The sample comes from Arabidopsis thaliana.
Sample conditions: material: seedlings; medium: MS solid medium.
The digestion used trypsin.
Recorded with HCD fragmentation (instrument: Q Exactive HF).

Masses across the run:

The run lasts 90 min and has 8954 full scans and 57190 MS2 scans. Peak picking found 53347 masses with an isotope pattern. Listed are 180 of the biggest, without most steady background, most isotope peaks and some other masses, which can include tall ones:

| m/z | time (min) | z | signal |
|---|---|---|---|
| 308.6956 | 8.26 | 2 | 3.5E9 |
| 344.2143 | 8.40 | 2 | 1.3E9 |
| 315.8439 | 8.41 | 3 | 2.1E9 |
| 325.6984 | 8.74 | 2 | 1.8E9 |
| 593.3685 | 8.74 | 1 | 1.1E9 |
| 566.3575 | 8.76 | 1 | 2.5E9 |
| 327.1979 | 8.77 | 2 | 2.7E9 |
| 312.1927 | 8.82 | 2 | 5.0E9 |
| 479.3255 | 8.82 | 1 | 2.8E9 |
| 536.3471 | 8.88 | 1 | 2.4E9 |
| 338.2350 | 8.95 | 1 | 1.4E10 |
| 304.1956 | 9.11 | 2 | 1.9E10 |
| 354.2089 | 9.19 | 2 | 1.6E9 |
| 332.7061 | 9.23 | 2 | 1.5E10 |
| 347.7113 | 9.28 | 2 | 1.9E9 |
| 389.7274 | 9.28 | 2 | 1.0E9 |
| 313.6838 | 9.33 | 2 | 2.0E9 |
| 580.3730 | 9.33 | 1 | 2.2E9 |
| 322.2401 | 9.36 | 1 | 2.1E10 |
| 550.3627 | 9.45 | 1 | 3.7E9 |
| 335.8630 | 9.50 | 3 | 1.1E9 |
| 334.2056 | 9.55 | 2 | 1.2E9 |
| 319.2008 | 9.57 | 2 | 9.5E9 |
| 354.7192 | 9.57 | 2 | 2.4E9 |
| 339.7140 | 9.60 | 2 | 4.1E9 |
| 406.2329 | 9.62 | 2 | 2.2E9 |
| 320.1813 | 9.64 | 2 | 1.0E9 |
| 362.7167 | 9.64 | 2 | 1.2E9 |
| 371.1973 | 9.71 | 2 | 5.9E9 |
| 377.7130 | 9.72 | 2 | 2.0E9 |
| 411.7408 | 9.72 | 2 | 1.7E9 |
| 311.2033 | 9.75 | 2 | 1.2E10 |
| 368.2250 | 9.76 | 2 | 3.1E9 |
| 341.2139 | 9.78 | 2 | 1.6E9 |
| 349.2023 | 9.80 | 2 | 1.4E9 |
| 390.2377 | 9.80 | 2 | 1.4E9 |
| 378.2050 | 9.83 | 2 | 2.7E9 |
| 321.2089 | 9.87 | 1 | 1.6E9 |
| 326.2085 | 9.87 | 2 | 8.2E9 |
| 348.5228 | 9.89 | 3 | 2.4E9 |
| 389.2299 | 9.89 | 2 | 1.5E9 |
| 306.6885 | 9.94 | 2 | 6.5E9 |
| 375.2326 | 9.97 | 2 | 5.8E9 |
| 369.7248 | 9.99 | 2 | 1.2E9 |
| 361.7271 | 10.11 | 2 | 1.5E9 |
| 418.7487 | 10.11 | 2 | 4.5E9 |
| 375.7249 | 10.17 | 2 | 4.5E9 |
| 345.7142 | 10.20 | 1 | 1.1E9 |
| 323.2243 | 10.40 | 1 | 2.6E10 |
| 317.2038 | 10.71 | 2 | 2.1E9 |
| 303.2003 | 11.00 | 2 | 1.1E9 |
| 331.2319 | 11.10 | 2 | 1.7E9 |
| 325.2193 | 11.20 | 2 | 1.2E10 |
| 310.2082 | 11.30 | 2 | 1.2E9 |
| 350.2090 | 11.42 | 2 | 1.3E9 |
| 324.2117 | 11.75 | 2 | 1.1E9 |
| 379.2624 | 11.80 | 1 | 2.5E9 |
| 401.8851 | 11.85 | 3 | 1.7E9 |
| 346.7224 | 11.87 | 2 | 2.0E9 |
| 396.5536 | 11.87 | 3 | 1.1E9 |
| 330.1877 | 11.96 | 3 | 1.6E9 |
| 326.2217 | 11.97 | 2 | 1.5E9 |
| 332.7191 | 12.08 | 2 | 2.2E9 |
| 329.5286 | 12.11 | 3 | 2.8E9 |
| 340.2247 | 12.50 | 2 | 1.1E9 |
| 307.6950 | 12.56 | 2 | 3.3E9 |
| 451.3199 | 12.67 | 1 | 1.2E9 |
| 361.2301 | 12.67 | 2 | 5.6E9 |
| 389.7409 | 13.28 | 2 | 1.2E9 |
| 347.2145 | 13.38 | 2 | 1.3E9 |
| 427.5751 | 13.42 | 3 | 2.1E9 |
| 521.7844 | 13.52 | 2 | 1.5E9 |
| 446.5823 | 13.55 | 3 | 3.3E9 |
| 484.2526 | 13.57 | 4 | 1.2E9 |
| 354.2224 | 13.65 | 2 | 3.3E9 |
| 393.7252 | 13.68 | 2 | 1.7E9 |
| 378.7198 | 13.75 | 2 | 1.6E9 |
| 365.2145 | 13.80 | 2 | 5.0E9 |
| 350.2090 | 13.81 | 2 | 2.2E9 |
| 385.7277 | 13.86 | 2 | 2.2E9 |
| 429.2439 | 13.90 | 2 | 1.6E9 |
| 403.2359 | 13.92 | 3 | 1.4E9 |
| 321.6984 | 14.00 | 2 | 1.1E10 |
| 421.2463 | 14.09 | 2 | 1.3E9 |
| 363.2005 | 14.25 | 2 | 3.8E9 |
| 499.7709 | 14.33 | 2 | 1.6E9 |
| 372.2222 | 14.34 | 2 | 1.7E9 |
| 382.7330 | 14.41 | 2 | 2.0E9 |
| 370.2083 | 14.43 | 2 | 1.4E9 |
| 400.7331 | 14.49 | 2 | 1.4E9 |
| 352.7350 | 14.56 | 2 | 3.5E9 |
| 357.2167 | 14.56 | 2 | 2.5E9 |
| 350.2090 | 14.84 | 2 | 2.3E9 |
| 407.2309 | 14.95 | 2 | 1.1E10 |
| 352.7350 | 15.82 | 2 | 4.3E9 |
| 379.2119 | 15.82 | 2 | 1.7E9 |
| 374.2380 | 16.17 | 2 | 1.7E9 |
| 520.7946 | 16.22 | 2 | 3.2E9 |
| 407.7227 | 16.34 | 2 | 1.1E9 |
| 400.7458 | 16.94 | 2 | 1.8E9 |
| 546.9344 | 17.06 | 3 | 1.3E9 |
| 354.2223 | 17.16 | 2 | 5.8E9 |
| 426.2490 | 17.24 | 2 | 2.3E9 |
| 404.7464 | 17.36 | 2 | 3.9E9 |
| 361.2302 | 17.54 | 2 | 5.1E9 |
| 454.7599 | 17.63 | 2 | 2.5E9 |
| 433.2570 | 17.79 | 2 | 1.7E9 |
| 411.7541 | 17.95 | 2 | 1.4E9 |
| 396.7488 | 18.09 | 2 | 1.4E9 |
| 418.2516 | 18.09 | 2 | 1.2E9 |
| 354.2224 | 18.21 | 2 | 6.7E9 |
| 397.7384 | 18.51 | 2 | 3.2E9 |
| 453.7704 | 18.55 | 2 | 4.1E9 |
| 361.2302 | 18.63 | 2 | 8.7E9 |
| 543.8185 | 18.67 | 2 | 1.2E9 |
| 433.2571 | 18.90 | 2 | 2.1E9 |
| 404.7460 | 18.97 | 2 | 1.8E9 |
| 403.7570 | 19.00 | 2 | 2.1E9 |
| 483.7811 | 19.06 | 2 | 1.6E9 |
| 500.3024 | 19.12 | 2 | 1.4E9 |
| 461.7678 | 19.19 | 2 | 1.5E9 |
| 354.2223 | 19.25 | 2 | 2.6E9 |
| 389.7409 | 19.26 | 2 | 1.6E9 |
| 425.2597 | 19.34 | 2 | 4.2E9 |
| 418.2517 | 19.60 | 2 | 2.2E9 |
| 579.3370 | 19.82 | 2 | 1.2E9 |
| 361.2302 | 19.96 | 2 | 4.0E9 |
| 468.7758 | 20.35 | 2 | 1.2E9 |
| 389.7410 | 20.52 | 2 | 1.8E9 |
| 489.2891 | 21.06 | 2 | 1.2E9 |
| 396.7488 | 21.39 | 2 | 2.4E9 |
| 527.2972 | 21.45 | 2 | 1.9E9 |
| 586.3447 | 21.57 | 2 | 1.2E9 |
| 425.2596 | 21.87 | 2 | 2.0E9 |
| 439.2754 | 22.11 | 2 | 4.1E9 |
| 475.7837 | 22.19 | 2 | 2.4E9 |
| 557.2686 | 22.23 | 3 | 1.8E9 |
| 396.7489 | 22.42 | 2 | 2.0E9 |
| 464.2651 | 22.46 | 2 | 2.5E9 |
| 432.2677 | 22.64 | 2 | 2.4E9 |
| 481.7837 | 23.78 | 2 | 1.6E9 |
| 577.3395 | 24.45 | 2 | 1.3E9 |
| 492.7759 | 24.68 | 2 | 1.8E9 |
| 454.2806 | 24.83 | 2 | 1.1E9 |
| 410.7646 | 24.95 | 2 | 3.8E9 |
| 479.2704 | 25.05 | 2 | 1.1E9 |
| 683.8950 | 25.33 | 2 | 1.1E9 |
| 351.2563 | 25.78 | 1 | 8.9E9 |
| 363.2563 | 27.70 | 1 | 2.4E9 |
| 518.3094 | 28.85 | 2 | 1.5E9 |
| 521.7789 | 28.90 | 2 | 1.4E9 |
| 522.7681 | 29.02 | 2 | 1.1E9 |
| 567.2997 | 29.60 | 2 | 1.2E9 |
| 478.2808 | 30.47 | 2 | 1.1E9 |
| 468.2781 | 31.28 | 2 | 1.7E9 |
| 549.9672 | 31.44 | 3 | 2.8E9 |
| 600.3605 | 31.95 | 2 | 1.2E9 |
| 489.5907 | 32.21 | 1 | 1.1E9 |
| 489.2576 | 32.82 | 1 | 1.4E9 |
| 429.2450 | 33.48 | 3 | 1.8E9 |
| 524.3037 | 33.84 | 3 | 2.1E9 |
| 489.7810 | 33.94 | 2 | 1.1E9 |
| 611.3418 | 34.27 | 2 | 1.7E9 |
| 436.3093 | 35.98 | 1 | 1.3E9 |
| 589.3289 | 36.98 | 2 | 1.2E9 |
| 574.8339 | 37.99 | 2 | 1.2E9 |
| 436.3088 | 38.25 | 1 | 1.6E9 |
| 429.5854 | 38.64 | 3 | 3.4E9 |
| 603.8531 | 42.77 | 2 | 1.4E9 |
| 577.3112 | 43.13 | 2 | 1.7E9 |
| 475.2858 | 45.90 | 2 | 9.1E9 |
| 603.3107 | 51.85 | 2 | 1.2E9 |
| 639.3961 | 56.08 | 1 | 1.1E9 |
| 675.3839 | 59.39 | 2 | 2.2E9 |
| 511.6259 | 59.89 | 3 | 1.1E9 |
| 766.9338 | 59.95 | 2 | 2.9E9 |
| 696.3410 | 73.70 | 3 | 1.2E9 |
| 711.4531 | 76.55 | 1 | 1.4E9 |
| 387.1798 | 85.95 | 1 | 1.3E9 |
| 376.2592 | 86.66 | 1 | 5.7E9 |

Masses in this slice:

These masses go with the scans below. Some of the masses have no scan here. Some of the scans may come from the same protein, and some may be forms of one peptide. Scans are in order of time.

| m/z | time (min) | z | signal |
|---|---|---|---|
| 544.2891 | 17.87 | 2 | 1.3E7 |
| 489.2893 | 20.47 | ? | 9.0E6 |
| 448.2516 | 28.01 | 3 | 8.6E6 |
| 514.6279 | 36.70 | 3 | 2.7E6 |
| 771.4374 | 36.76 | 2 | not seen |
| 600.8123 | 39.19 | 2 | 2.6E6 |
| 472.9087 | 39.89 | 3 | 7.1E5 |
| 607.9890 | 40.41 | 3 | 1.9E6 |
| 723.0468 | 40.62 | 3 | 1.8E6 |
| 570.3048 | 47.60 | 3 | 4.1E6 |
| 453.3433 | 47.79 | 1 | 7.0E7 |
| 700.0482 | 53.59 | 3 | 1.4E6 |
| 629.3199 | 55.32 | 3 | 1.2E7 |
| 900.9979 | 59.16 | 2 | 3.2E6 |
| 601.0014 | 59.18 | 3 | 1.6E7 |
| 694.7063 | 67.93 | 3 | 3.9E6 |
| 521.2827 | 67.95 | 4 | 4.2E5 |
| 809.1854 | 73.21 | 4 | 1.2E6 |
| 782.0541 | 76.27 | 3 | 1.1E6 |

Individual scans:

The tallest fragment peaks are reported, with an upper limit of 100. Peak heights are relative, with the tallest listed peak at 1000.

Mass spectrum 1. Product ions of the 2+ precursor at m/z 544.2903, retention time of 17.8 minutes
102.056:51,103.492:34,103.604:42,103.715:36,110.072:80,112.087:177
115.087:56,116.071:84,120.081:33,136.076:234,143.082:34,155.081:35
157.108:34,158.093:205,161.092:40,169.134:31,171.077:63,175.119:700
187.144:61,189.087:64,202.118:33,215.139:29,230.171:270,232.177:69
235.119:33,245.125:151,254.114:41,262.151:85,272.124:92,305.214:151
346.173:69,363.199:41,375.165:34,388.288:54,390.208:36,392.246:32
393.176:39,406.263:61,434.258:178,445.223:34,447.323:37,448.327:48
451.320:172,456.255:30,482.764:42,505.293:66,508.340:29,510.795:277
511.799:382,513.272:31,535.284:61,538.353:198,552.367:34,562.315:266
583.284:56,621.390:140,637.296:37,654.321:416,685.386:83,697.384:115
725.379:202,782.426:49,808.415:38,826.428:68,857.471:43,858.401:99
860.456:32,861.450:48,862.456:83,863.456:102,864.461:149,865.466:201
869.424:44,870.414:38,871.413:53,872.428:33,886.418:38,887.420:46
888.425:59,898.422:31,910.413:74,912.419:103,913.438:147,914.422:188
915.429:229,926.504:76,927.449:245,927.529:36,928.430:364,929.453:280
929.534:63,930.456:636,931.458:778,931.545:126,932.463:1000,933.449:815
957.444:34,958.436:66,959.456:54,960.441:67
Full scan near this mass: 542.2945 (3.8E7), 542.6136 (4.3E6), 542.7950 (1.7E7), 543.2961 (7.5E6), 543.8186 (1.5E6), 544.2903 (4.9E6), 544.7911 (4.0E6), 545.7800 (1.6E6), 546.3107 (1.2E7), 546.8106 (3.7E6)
Putative peptide: (+304.21)-EAGYTSR - 85%
Marked peaks: 102.06 E immonium; 112.09 R-NH3 immonium; 136.08 Y immonium; 157.11 y(1)-H2O; 158.09 y(1)-NH3; 175.12 y(1); 245.13 y(2)-NH3; 262.15 y(2); 305.21 intact tag; 346.17 y(3)-NH3; 363.20 y(3); 393.18 int(AGYT); 406.26 a(1); 434.26 b(1); 505.29 b(2); 535.28 precursor-H2O 2+; 562.32 b(3); 583.28 y(5); 637.30 y(6)-NH3; 654.32 y(6); 697.38 a(4); 725.38 b(4); 808.42 b(5)-H2O; 826.43 b(5)

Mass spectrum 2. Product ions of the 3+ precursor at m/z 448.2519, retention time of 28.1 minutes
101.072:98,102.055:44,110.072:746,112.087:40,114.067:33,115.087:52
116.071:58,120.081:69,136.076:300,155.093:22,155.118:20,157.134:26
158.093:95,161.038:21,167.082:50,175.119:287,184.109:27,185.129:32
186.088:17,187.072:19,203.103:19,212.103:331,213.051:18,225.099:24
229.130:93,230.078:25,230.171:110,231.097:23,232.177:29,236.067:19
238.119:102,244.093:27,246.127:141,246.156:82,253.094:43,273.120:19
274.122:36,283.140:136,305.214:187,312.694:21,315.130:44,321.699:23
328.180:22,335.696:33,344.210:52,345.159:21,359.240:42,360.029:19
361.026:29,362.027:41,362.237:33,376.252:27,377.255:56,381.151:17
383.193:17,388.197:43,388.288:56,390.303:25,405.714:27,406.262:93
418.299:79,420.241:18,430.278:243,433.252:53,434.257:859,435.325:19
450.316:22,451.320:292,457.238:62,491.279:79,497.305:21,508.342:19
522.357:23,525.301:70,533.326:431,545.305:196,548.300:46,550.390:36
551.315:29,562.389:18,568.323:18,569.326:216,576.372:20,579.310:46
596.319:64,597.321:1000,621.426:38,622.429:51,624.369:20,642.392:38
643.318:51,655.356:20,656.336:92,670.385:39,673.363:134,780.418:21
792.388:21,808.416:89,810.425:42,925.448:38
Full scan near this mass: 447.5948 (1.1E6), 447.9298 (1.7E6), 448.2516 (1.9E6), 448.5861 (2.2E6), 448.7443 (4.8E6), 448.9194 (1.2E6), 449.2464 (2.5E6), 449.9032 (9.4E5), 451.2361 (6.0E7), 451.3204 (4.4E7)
Putative peptide: (+304.21)-LDHQDAIAR - 99%
Marked peaks: 101.07 Q immonium; 110.07 H immonium; 112.09 R-NH3 immonium; 158.09 y(1)-NH3; 175.12 y(1); 229.13 y(2)-NH3; 246.16 y(2); 305.21 intact tag; 315.13 int(QDA); 328.18 y(6)-H2O 2+; 335.70 b(3) 2+; 359.24 y(3); 381.15 int(DHQ); 390.30 a(1); 405.71 y(7) 2+; 418.30 b(1); 430.28 y(4); 457.24 b(5) 2+; 533.33 b(2); 545.31 y(5); 642.39 a(3); 655.36 y(6)-H2O; 656.34 y(6)-NH3; 670.39 b(3); 673.36 y(6); 810.43 y(7); 925.45 y(8)

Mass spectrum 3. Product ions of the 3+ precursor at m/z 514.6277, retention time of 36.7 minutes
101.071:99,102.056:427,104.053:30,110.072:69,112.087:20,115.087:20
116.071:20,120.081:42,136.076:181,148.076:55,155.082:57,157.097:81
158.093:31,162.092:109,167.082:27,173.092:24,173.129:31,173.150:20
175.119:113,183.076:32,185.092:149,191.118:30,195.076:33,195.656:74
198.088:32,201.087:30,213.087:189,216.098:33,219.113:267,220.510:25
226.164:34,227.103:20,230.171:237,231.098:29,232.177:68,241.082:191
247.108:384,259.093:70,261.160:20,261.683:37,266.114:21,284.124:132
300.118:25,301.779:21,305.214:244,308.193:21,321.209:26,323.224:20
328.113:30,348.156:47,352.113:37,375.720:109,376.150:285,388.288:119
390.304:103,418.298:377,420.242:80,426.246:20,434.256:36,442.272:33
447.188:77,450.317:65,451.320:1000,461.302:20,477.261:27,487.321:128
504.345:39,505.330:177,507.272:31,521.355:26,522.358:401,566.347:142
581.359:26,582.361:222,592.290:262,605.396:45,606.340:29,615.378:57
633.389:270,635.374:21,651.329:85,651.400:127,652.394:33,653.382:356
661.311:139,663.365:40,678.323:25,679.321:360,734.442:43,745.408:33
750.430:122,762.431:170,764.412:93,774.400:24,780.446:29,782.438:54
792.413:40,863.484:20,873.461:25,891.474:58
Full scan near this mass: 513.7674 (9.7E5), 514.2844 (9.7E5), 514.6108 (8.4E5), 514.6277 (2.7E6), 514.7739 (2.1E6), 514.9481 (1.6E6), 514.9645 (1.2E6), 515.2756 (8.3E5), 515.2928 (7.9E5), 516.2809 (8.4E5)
Putative peptide: (+304.21)-ISQEEEAK(+304.21) - 99%
Marked peaks: 101.07 Q immonium; 102.06 E immonium; 226.16 y(1) 2+; 261.68 y(2) 2+; 305.21 intact tag; 390.30 a(1); 418.30 b(1); 451.32 y(1); 487.32 b(2)-H2O; 504.35 y(2)-H2O; 505.33 b(2); 522.36 y(2); 605.40 a(3); 615.38 b(3)-H2O; 633.39 b(3); 651.40 y(3); 734.44 a(4); 745.41 b(4)-NH3; 762.43 b(4); 780.45 y(4); 863.48 a(5); 873.46 b(5)-H2O; 891.47 b(5)

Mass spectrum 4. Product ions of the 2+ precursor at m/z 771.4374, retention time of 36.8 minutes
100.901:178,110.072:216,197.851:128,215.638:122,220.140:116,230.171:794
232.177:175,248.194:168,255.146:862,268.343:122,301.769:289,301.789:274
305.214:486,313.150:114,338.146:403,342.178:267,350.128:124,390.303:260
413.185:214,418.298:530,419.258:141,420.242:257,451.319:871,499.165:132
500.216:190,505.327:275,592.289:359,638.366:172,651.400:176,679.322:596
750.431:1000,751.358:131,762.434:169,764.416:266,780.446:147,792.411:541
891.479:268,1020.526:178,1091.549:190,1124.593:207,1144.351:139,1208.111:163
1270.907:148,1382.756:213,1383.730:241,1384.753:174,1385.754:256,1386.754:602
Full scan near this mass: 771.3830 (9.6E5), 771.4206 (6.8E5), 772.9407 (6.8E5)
The same neutral mass as scan 3, in a different charge state and at about the same time. Recurring here: that scan's b(1), b(2), b(4), b(5), y(1), y(3) and y(4).
Putative peptide: (+304.21)-ISQEEEAK(+304.21) - 99%
Marked peaks: 305.21 intact tag; 390.30 a(1); 418.30 b(1); 451.32 y(1); 505.33 b(2); 651.40 y(3); 762.43 b(4); 780.45 y(4); 891.48 b(5); 1020.53 b(6); 1091.55 b(7); 1124.59 y(7)

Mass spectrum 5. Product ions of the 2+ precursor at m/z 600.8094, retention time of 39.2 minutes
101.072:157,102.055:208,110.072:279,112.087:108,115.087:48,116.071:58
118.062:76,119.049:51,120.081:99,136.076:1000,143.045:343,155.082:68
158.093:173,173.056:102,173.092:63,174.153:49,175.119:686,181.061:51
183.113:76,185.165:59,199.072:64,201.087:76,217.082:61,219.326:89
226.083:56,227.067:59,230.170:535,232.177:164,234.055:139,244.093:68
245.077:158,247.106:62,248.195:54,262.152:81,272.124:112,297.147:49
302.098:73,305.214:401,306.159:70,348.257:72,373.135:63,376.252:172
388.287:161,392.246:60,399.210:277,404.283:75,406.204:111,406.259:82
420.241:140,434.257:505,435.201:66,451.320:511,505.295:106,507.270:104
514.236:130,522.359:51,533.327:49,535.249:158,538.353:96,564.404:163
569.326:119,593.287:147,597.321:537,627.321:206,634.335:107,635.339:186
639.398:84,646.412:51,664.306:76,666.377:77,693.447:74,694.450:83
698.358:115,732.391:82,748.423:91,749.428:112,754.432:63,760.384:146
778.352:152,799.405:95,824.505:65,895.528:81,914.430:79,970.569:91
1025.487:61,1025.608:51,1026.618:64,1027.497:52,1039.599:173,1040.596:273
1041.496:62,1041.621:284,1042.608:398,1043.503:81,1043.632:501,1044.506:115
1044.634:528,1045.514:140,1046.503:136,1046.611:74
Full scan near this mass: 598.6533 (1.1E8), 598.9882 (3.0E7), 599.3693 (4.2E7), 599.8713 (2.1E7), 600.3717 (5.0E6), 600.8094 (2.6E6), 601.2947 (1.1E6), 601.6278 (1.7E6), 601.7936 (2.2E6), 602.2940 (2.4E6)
Putative peptide: (+304.21)-VFDESGSR - 55%
Marked peaks: 102.06 E immonium; 112.09 R-NH3 immonium; 120.08 F immonium; 158.09 y(1)-NH3; 175.12 y(1); 262.15 y(2); 305.21 intact tag; 404.28 b(1); 406.20 y(4); 535.25 y(5); 666.38 b(3)
Another precursor seems to contribute: (+304.21)-EYYQDTALDSHR (3+), giving 399.21 y(3); 514.24 y(4); 597.32 b(2); 627.32 y(5); 698.36 y(6); 760.38 b(3); 799.41 y(7); 914.43 y(8)

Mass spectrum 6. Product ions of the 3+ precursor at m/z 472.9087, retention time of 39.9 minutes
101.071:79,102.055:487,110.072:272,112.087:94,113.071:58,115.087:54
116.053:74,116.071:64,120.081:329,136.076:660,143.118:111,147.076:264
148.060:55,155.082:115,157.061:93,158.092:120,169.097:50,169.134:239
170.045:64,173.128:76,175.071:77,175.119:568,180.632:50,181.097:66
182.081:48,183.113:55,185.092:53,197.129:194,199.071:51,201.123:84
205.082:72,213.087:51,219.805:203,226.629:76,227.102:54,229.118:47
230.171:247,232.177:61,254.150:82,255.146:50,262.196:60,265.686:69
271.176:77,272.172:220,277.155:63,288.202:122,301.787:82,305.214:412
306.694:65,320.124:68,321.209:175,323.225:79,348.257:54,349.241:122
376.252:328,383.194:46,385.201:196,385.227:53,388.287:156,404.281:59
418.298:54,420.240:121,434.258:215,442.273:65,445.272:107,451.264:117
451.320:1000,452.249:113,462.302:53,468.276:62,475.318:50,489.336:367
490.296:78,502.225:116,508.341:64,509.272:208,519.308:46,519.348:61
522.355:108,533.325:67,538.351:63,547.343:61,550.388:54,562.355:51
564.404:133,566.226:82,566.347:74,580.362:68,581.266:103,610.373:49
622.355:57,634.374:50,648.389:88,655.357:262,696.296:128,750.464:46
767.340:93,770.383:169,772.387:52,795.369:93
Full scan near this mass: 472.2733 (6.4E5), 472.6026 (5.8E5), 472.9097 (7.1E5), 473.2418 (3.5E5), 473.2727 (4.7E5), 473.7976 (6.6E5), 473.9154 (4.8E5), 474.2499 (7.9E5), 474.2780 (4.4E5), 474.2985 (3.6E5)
Putative peptide: (+304.21)-M(+15.99)GIVDNYER - 99%
Marked peaks: 102.06 E immonium; 112.09 R-NH3 immonium; 136.08 Y immonium; 158.09 y(1)-NH3; 175.12 y(1); 305.21 intact tag; 445.27 b(2)-CH4SO; 452.25 b(1); 509.27 b(2); 581.27 y(4); 622.36 b(3); 696.30 y(5); 795.37 y(6)

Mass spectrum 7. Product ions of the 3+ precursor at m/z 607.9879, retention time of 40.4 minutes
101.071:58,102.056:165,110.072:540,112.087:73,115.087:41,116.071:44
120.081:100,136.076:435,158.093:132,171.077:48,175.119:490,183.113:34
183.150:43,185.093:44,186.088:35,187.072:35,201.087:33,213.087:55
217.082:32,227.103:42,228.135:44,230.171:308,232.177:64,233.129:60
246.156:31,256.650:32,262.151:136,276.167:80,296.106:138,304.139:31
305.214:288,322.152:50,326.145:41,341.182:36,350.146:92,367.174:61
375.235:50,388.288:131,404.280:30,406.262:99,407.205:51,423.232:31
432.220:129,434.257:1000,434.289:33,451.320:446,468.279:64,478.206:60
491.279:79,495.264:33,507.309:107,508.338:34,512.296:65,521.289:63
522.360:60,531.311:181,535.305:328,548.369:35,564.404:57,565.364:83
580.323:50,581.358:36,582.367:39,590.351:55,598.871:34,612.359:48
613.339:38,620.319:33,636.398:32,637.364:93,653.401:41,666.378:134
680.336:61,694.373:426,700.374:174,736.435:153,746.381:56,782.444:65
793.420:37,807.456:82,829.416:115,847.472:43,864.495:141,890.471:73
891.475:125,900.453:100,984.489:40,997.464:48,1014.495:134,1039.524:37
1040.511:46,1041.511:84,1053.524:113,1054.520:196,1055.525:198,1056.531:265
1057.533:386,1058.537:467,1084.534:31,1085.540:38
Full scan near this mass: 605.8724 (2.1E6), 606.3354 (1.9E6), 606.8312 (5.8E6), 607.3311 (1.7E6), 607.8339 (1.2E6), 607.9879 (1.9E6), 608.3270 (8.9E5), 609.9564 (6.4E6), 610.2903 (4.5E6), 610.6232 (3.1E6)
Putative peptide: (+304.21)-EPYLNAESTHVTR via the M+1 peak - 99%
Marked peaks: 102.06 E immonium; 110.07 H immonium; 112.09 R-NH3 immonium; 136.08 Y immonium; 158.09 y(1)-NH3; 175.12 y(1); 256.65 y(4) 2+; 276.17 y(2); 305.21 intact tag; 326.15 int(STH); 375.24 y(3); 406.26 a(1); 434.26 b(1); 495.26 y(4)-NH3; 512.30 y(4); 531.31 b(2); 613.34 y(5); 666.38 a(3); 694.37 b(3); 700.37 y(6); 807.46 b(4); 829.42 y(7); 900.45 y(8); 997.46 y(9)-NH3; 1014.50 y(9)

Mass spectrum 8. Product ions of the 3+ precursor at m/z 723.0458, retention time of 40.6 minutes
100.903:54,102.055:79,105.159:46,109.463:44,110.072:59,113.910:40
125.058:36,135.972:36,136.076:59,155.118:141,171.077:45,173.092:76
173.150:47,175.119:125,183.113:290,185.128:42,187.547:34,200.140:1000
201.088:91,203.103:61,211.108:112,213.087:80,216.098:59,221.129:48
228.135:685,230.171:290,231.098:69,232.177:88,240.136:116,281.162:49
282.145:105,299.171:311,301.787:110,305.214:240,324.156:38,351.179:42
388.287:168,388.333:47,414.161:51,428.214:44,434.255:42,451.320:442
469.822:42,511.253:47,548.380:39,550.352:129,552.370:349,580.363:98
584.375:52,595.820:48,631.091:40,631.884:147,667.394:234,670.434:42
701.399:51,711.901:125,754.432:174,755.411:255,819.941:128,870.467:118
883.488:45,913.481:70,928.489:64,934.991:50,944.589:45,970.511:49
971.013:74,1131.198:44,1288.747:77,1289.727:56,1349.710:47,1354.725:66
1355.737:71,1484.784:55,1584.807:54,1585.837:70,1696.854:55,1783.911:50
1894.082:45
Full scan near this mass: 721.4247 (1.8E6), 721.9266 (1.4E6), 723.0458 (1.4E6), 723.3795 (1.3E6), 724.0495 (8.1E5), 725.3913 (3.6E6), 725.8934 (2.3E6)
Putative peptide: NLAETESC(+57.02)YK(+304.21)DTK(+304.21) - 99%
Marked peaks: 102.06 E immonium; 136.08 Y immonium; 173.09 int(AE-CO); 185.13 int(LA); 200.14 a(2); 201.09 int(AE); 203.10 int(ET-CO); 211.11 b(2)-NH3; 213.09 int(ET-H2O); 228.14 b(2); 231.10 int(ET); 281.16 b(3)-H2O; 282.15 b(3)-NH3; 299.17 b(3); 305.21 intact tag; 428.21 b(4); 451.32 y(1); 511.25 b(5)-H2O; 550.35 y(4) 2+; 552.37 y(2); 631.88 y(5) 2+; 667.39 y(3); 711.90 y(6) 2+; 755.41 y(7) 2+; 819.94 y(8) 2+; 870.47 y(9) 2+; 934.99 y(10) 2+; 970.51 y(11) 2+; 971.01 y(11) 2+ iso1

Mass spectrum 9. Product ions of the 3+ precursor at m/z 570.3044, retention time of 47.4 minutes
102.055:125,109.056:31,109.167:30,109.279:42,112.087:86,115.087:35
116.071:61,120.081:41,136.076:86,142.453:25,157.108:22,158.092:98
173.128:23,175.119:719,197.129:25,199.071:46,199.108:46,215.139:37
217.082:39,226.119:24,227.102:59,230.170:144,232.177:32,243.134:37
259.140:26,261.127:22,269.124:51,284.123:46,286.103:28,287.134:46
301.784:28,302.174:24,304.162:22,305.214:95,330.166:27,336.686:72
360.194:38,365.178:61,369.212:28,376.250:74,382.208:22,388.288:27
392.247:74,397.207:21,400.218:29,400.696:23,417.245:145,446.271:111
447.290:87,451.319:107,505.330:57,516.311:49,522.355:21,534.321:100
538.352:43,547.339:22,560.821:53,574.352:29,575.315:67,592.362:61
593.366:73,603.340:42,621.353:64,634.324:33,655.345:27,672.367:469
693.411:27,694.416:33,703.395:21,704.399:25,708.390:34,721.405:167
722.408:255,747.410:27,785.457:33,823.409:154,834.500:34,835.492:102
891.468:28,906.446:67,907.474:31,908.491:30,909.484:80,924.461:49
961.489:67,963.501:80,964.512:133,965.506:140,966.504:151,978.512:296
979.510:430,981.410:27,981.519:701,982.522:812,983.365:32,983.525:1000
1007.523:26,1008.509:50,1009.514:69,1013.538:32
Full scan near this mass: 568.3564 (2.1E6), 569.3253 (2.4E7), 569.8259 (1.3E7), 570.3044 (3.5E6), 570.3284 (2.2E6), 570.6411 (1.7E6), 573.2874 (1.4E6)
Putative peptide: (+304.21)-AASSSDTLPEGLTR - 99%
Marked peaks: 102.06 E immonium; 112.09 R-NH3 immonium; 157.11 y(1)-H2O; 158.09 y(1)-NH3; 175.12 y(1); 259.14 y(2)-NH3; 284.12 int(PEG); 305.21 intact tag; 330.17 int(DTL); 336.69 y(6) 2+; 376.25 b(1); 397.21 int(LPEG); 446.27 y(4); 447.29 b(2); 516.31 b(3)-H2O; 534.32 b(3); 575.32 y(5); 603.34 b(4)-H2O; 621.35 b(4); 655.35 y(6)-NH3; 672.37 y(6); 708.39 b(5); 785.46 y(7); 823.41 b(6); 906.45 b(7)-H2O; 924.46 b(7); 983.53 y(9)-H2O

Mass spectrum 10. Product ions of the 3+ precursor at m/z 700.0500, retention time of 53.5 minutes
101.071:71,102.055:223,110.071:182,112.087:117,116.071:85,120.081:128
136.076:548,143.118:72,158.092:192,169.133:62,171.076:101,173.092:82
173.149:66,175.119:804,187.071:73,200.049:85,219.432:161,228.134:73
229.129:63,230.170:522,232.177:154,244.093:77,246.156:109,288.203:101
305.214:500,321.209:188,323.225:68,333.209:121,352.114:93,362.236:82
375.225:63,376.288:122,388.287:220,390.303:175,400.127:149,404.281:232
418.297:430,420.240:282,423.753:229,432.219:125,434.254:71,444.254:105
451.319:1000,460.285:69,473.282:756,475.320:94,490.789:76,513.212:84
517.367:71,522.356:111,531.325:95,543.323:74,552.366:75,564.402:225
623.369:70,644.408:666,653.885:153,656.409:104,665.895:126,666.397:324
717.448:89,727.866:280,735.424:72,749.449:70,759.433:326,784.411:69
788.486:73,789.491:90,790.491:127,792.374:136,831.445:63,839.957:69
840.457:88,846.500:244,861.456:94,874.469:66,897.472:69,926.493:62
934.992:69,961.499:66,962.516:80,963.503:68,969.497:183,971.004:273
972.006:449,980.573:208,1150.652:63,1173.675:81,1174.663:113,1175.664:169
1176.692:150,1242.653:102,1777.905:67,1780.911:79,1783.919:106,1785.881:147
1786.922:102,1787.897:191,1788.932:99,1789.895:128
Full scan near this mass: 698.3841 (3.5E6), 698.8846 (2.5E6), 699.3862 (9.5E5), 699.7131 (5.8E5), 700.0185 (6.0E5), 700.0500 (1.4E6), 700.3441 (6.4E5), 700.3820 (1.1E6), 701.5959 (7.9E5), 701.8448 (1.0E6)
Putative peptide: (+304.21)-DQEDK(+304.21)DDIATALR - 99%
Marked peaks: 101.07 Q immonium; 102.06 E immonium; 112.09 R-NH3 immonium; 158.09 y(1)-NH3; 175.12 y(1); 288.20 y(2); 305.21 intact tag; 420.24 b(1); 460.29 y(4); 531.33 y(5); 644.41 y(6); 653.89 y(9) 2+; 727.87 b(7) 2+; 759.43 y(7); 784.41 b(8) 2+; 792.37 b(4); 831.45 y(12)-NH3 2+; 839.96 y(12) 2+; 840.46 y(12) 2+ iso1; 861.46 b(10)-H2O 2+; 874.47 y(8); 962.52 b(12) 2+

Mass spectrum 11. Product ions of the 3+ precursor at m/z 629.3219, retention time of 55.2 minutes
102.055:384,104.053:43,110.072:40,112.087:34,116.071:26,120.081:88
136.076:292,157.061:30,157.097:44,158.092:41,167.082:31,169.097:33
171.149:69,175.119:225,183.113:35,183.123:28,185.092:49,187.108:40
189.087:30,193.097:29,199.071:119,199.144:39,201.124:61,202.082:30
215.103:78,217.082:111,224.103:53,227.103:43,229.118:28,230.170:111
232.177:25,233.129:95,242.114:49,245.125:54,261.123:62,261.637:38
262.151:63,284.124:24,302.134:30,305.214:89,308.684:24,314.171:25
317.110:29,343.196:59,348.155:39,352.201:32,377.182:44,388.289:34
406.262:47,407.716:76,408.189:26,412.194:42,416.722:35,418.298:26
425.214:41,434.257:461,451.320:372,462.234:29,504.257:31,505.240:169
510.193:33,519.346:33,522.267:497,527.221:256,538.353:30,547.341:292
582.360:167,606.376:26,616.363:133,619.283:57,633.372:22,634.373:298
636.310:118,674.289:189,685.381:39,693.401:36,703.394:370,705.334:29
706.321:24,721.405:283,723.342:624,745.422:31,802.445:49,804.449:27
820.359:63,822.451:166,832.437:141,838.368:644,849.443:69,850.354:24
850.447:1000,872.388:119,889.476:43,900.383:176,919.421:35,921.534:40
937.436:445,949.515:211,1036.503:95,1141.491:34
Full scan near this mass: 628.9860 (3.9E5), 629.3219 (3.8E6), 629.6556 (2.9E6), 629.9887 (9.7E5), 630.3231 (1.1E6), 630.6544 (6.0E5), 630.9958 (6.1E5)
Putative peptide: (+304.21)-ELSSEVVDSNPYSR - 99%
Marked peaks: 102.06 E immonium; 112.09 R-NH3 immonium; 136.08 Y immonium; 158.09 y(1)-NH3; 171.15 int(VV-CO); 175.12 y(1); 183.11 int(LS-H2O); 187.11 int(VD-CO); 189.09 int(SE-CO); 199.07 int(SE-H2O); 199.14 int(VV); 201.12 int(LS); 202.08 int(SN); 215.10 int(VD); 217.08 int(SE); 229.12 int(EV); 233.13 int(PY-CO); 245.13 y(2)-NH3; 261.12 int(PY); 261.64 y(4) 2+; 262.15 y(2); 284.12 int(VDS-H2O); 302.13 int(VDS); 305.21 intact tag; 314.17 int(VVD); 317.11 int(DSN); 348.16 int(PYS); 406.26 a(1); 408.19 y(3)-NH3; 425.21 y(3); 434.26 b(1); 504.26 y(4)-H2O; 505.24 y(4)-NH3; 519.35 a(2); 522.27 y(4); 547.34 b(2); 606.38 a(3); 616.36 b(3)-H2O; 619.28 y(5)-NH3; 634.37 b(3); 636.31 y(5); 703.39 b(4)-H2O; 705.33 y(6)-H2O; 706.32 y(6)-NH3; 721.41 b(4); 723.34 y(6); 820.36 y(7)-H2O; 822.45 a(5); 832.44 b(5)-H2O; 838.37 y(7); 850.45 b(5); 919.42 y(8)-H2O; 937.44 y(8); 949.52 b(6); 1036.50 y(9)

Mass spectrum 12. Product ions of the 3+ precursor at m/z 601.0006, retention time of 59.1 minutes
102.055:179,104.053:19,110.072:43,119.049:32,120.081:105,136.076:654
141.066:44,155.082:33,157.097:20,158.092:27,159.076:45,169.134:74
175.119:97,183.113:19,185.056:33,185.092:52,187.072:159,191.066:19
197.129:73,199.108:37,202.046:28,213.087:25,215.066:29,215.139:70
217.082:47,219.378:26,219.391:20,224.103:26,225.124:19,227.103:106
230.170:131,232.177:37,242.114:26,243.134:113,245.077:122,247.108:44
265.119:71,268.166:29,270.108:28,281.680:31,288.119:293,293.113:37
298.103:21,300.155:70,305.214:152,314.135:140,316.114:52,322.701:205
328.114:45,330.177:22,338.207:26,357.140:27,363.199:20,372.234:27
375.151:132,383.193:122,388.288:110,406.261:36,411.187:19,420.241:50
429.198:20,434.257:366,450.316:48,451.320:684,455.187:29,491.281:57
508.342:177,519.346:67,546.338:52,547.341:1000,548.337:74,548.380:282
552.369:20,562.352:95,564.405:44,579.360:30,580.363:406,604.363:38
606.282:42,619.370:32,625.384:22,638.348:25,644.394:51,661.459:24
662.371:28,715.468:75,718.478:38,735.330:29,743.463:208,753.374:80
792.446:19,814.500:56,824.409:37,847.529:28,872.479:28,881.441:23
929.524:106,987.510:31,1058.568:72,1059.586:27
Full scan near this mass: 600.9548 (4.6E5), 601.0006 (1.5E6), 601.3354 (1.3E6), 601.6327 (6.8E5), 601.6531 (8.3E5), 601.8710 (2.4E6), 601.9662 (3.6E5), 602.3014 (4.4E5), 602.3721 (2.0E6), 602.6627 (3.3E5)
Putative peptide: (+304.21)-ELPVADEYEK(+304.21) - 99%
Marked peaks: 102.06 E immonium; 136.08 Y immonium; 159.08 int(AD-CO); 169.13 int(PV-CO); 187.07 int(AD); 197.13 int(PV); 217.08 int(DE-CO); 245.08 int(DE); 265.12 int(EY-CO); 268.17 int(PVA); 281.68 y(2)-H2O 2+; 293.11 int(EY); 298.10 int(ADE-H2O); 305.21 intact tag; 316.11 int(ADE); 383.19 int(PVAD); 406.26 a(1); 434.26 b(1); 451.32 y(1); 519.35 a(2); 547.34 b(2); 562.35 y(2)-H2O; 580.36 y(2); 644.39 b(3); 715.47 a(4); 743.46 b(4); 814.50 b(5); 929.52 b(6); 1058.57 b(7)

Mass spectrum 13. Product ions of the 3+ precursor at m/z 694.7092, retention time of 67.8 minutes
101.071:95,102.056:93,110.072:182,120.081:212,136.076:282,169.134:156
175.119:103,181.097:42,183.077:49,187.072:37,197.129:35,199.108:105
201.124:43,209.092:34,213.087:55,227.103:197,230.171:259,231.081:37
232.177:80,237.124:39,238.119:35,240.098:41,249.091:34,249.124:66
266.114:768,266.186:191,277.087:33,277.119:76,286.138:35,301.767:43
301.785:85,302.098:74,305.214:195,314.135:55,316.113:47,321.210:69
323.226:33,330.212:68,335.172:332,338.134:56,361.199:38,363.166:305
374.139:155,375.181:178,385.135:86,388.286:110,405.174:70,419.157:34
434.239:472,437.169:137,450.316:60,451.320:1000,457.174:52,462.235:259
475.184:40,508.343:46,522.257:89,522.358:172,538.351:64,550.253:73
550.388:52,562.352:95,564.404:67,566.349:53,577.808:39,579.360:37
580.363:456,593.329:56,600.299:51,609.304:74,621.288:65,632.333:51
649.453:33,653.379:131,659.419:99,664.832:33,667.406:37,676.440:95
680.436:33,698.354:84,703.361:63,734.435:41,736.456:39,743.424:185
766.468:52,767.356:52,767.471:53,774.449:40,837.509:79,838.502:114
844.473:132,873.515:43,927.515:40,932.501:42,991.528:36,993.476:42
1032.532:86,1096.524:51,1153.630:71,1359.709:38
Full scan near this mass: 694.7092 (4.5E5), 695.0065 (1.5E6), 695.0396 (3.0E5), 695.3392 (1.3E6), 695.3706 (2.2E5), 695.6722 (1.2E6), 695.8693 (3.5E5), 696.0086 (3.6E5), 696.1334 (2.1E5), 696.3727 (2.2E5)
Putative peptide: (+304.21)-GM(+15.99)EELTDIVDHAK(+304.21) - 99%
Marked peaks: 102.06 E immonium; 110.07 H immonium; 305.21 intact tag; 330.21 y(3) 2+; 451.32 y(1); 522.36 y(2); 593.33 y(8)-NH3 2+; 659.42 y(3); 703.36 b(4)-CH4SO; 767.36 b(4); 774.45 y(4); 873.52 y(5); 1096.52 b(7); 1359.71 b(10)-CH4SO

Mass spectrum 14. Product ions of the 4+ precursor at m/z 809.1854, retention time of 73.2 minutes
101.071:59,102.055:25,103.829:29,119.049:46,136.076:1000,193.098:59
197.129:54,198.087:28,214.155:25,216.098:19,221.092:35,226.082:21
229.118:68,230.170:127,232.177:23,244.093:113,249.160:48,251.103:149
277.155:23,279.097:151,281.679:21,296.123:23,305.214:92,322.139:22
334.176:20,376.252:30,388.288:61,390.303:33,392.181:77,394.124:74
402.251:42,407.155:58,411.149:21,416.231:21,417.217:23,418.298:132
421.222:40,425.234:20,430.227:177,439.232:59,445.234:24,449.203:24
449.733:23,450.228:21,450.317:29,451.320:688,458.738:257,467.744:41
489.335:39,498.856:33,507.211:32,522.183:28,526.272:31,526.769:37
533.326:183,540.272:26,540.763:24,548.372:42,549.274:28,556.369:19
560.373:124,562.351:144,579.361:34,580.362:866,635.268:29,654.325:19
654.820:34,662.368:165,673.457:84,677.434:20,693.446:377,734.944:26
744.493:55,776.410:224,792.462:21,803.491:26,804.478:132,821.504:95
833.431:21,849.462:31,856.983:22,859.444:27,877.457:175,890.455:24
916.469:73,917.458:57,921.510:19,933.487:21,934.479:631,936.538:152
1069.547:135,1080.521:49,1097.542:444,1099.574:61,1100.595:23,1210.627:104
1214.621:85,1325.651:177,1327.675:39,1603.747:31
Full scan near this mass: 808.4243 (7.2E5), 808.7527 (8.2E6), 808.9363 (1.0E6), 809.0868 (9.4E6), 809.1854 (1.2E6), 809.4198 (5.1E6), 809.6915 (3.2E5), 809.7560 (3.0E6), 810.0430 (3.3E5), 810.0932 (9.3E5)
Putative peptide: (+304.21)-AIAIASGSGETEEEDDLEDLK(+304.21)K(+304.21) via the M+1 peak - 90%
Marked peaks: 102.06 E immonium; 305.21 intact tag; 376.25 b(1); 451.32 y(1); 489.34 b(2); 498.86 y(3) 2+; 556.37 y(4) 2+; 560.37 b(3); 673.46 b(4); 677.43 y(6) 2+; 734.94 y(7) 2+; 744.49 b(5); 792.46 y(8) 2+; 856.98 y(9) 2+; 921.51 y(10) 2+

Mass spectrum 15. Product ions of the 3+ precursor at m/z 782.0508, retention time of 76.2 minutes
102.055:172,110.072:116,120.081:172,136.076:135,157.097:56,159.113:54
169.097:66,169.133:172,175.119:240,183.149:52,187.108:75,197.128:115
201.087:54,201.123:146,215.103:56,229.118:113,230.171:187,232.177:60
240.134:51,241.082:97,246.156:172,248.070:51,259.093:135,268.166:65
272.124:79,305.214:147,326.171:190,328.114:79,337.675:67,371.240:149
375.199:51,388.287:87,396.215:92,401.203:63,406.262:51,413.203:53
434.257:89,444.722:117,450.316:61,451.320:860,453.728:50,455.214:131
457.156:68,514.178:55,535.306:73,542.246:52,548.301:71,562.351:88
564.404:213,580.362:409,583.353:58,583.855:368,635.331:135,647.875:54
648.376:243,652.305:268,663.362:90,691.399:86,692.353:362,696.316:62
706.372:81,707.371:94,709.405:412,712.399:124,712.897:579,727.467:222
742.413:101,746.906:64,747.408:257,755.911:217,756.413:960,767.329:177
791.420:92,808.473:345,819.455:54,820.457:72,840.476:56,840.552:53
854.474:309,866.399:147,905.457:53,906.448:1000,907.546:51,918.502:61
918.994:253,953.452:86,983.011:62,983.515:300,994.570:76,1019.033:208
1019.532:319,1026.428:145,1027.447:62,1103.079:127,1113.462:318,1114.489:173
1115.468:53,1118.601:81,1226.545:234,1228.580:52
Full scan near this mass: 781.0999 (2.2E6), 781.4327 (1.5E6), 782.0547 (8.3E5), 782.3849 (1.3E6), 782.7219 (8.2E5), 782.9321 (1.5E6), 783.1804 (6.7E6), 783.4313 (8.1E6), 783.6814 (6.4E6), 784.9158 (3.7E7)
Putative peptide: (+304.21)-EGGSGVDLVLSC(+57.02)VDNYEAR - 99%
Marked peaks: 102.06 E immonium; 136.08 Y immonium; 175.12 y(1); 246.16 y(2); 272.12 int(GVD); 305.21 intact tag; 375.20 y(3); 406.26 a(1); 434.26 b(1); 548.30 b(3); 635.33 b(4); 652.31 y(5); 692.35 b(5); 767.33 y(6); 791.42 b(6); 866.40 y(7); 906.45 b(7); 1019.53 b(8); 1026.43 y(8); 1113.46 y(9); 1118.60 b(9); 1226.55 y(10)

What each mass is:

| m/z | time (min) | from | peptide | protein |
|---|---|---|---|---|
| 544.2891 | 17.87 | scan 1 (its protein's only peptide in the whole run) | (+304.21)-EAGYTSR | At1g80270 (or a close relative) (rests on one peptide) |
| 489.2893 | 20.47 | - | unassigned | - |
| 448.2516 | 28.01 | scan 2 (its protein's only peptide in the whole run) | (+304.21)-LDHQDAIAR | M3KE1 (or a close relative) (rests on one peptide) |
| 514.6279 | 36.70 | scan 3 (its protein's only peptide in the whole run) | (+304.21)-ISQEEEAK(+304.21) | At5g56900 (rests on one peptide) |
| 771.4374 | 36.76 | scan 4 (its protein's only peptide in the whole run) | (+304.21)-ISQEEEAK(+304.21) | At5g56900 (rests on one peptide) |
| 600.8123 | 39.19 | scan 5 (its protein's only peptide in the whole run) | (+304.21)-VFDESGSR (uncertain) | SAC3A, if the peptide is right (rests on one peptide) |
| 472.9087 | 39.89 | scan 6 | (+304.21)-M(+15.99)GIVDNYER | At1g05350 |
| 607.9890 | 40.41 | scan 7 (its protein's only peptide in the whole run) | (+304.21)-EPYLNAESTHVTR via the M+1 peak | At5g56900 (rests on one peptide) |
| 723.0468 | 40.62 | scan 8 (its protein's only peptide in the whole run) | NLAETESC(+57.02)YK(+304.21)DTK(+304.21) | PNSL3 (rests on one peptide) |
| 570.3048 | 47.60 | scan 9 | (+304.21)-AASSSDTLPEGLTR | At1g05350 |
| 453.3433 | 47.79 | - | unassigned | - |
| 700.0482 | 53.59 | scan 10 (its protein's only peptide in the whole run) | (+304.21)-DQEDK(+304.21)DDIATALR | NUDT11 (rests on one peptide) |
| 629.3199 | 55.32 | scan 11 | (+304.21)-ELSSEVVDSNPYSR | At1g05350 |
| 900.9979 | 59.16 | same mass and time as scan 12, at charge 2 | (+304.21)-ELPVADEYEK(+304.21) | At1g05350 |
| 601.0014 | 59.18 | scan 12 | (+304.21)-ELPVADEYEK(+304.21) | At1g05350 |
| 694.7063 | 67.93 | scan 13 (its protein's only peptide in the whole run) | (+304.21)-GM(+15.99)EELTDIVDHAK(+304.21) | At3g12260 (rests on one peptide) |
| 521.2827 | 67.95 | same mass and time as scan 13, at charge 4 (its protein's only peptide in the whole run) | (+304.21)-GM(+15.99)EELTDIVDHAK(+304.21) | At3g12260 (rests on one peptide) |
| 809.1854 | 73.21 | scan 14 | (+304.21)-AIAIASGSGETEEEDDLEDLK(+304.21)K(+304.21) via the M+1 peak | At1g05350 |
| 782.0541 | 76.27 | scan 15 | (+304.21)-EGGSGVDLVLSC(+57.02)VDNYEAR | At1g05350 |

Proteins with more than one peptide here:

- Scans 3, 4 and 7: 2 peptides of Zinc finger CCCH domain-containing protein 64 (At5g56900, Q84WU9). These scans cover residues 212-224 and 573-580 of its 596 residues.
- Scans 6, 9, 11, 12, 14 and 15: 6 peptides of Ubiquitin-like modifier-activating enzyme 5 (At1g05350, O23034). These scans cover residues 51-64, 71-79, 183-201 and 378-423 of its 431 residues.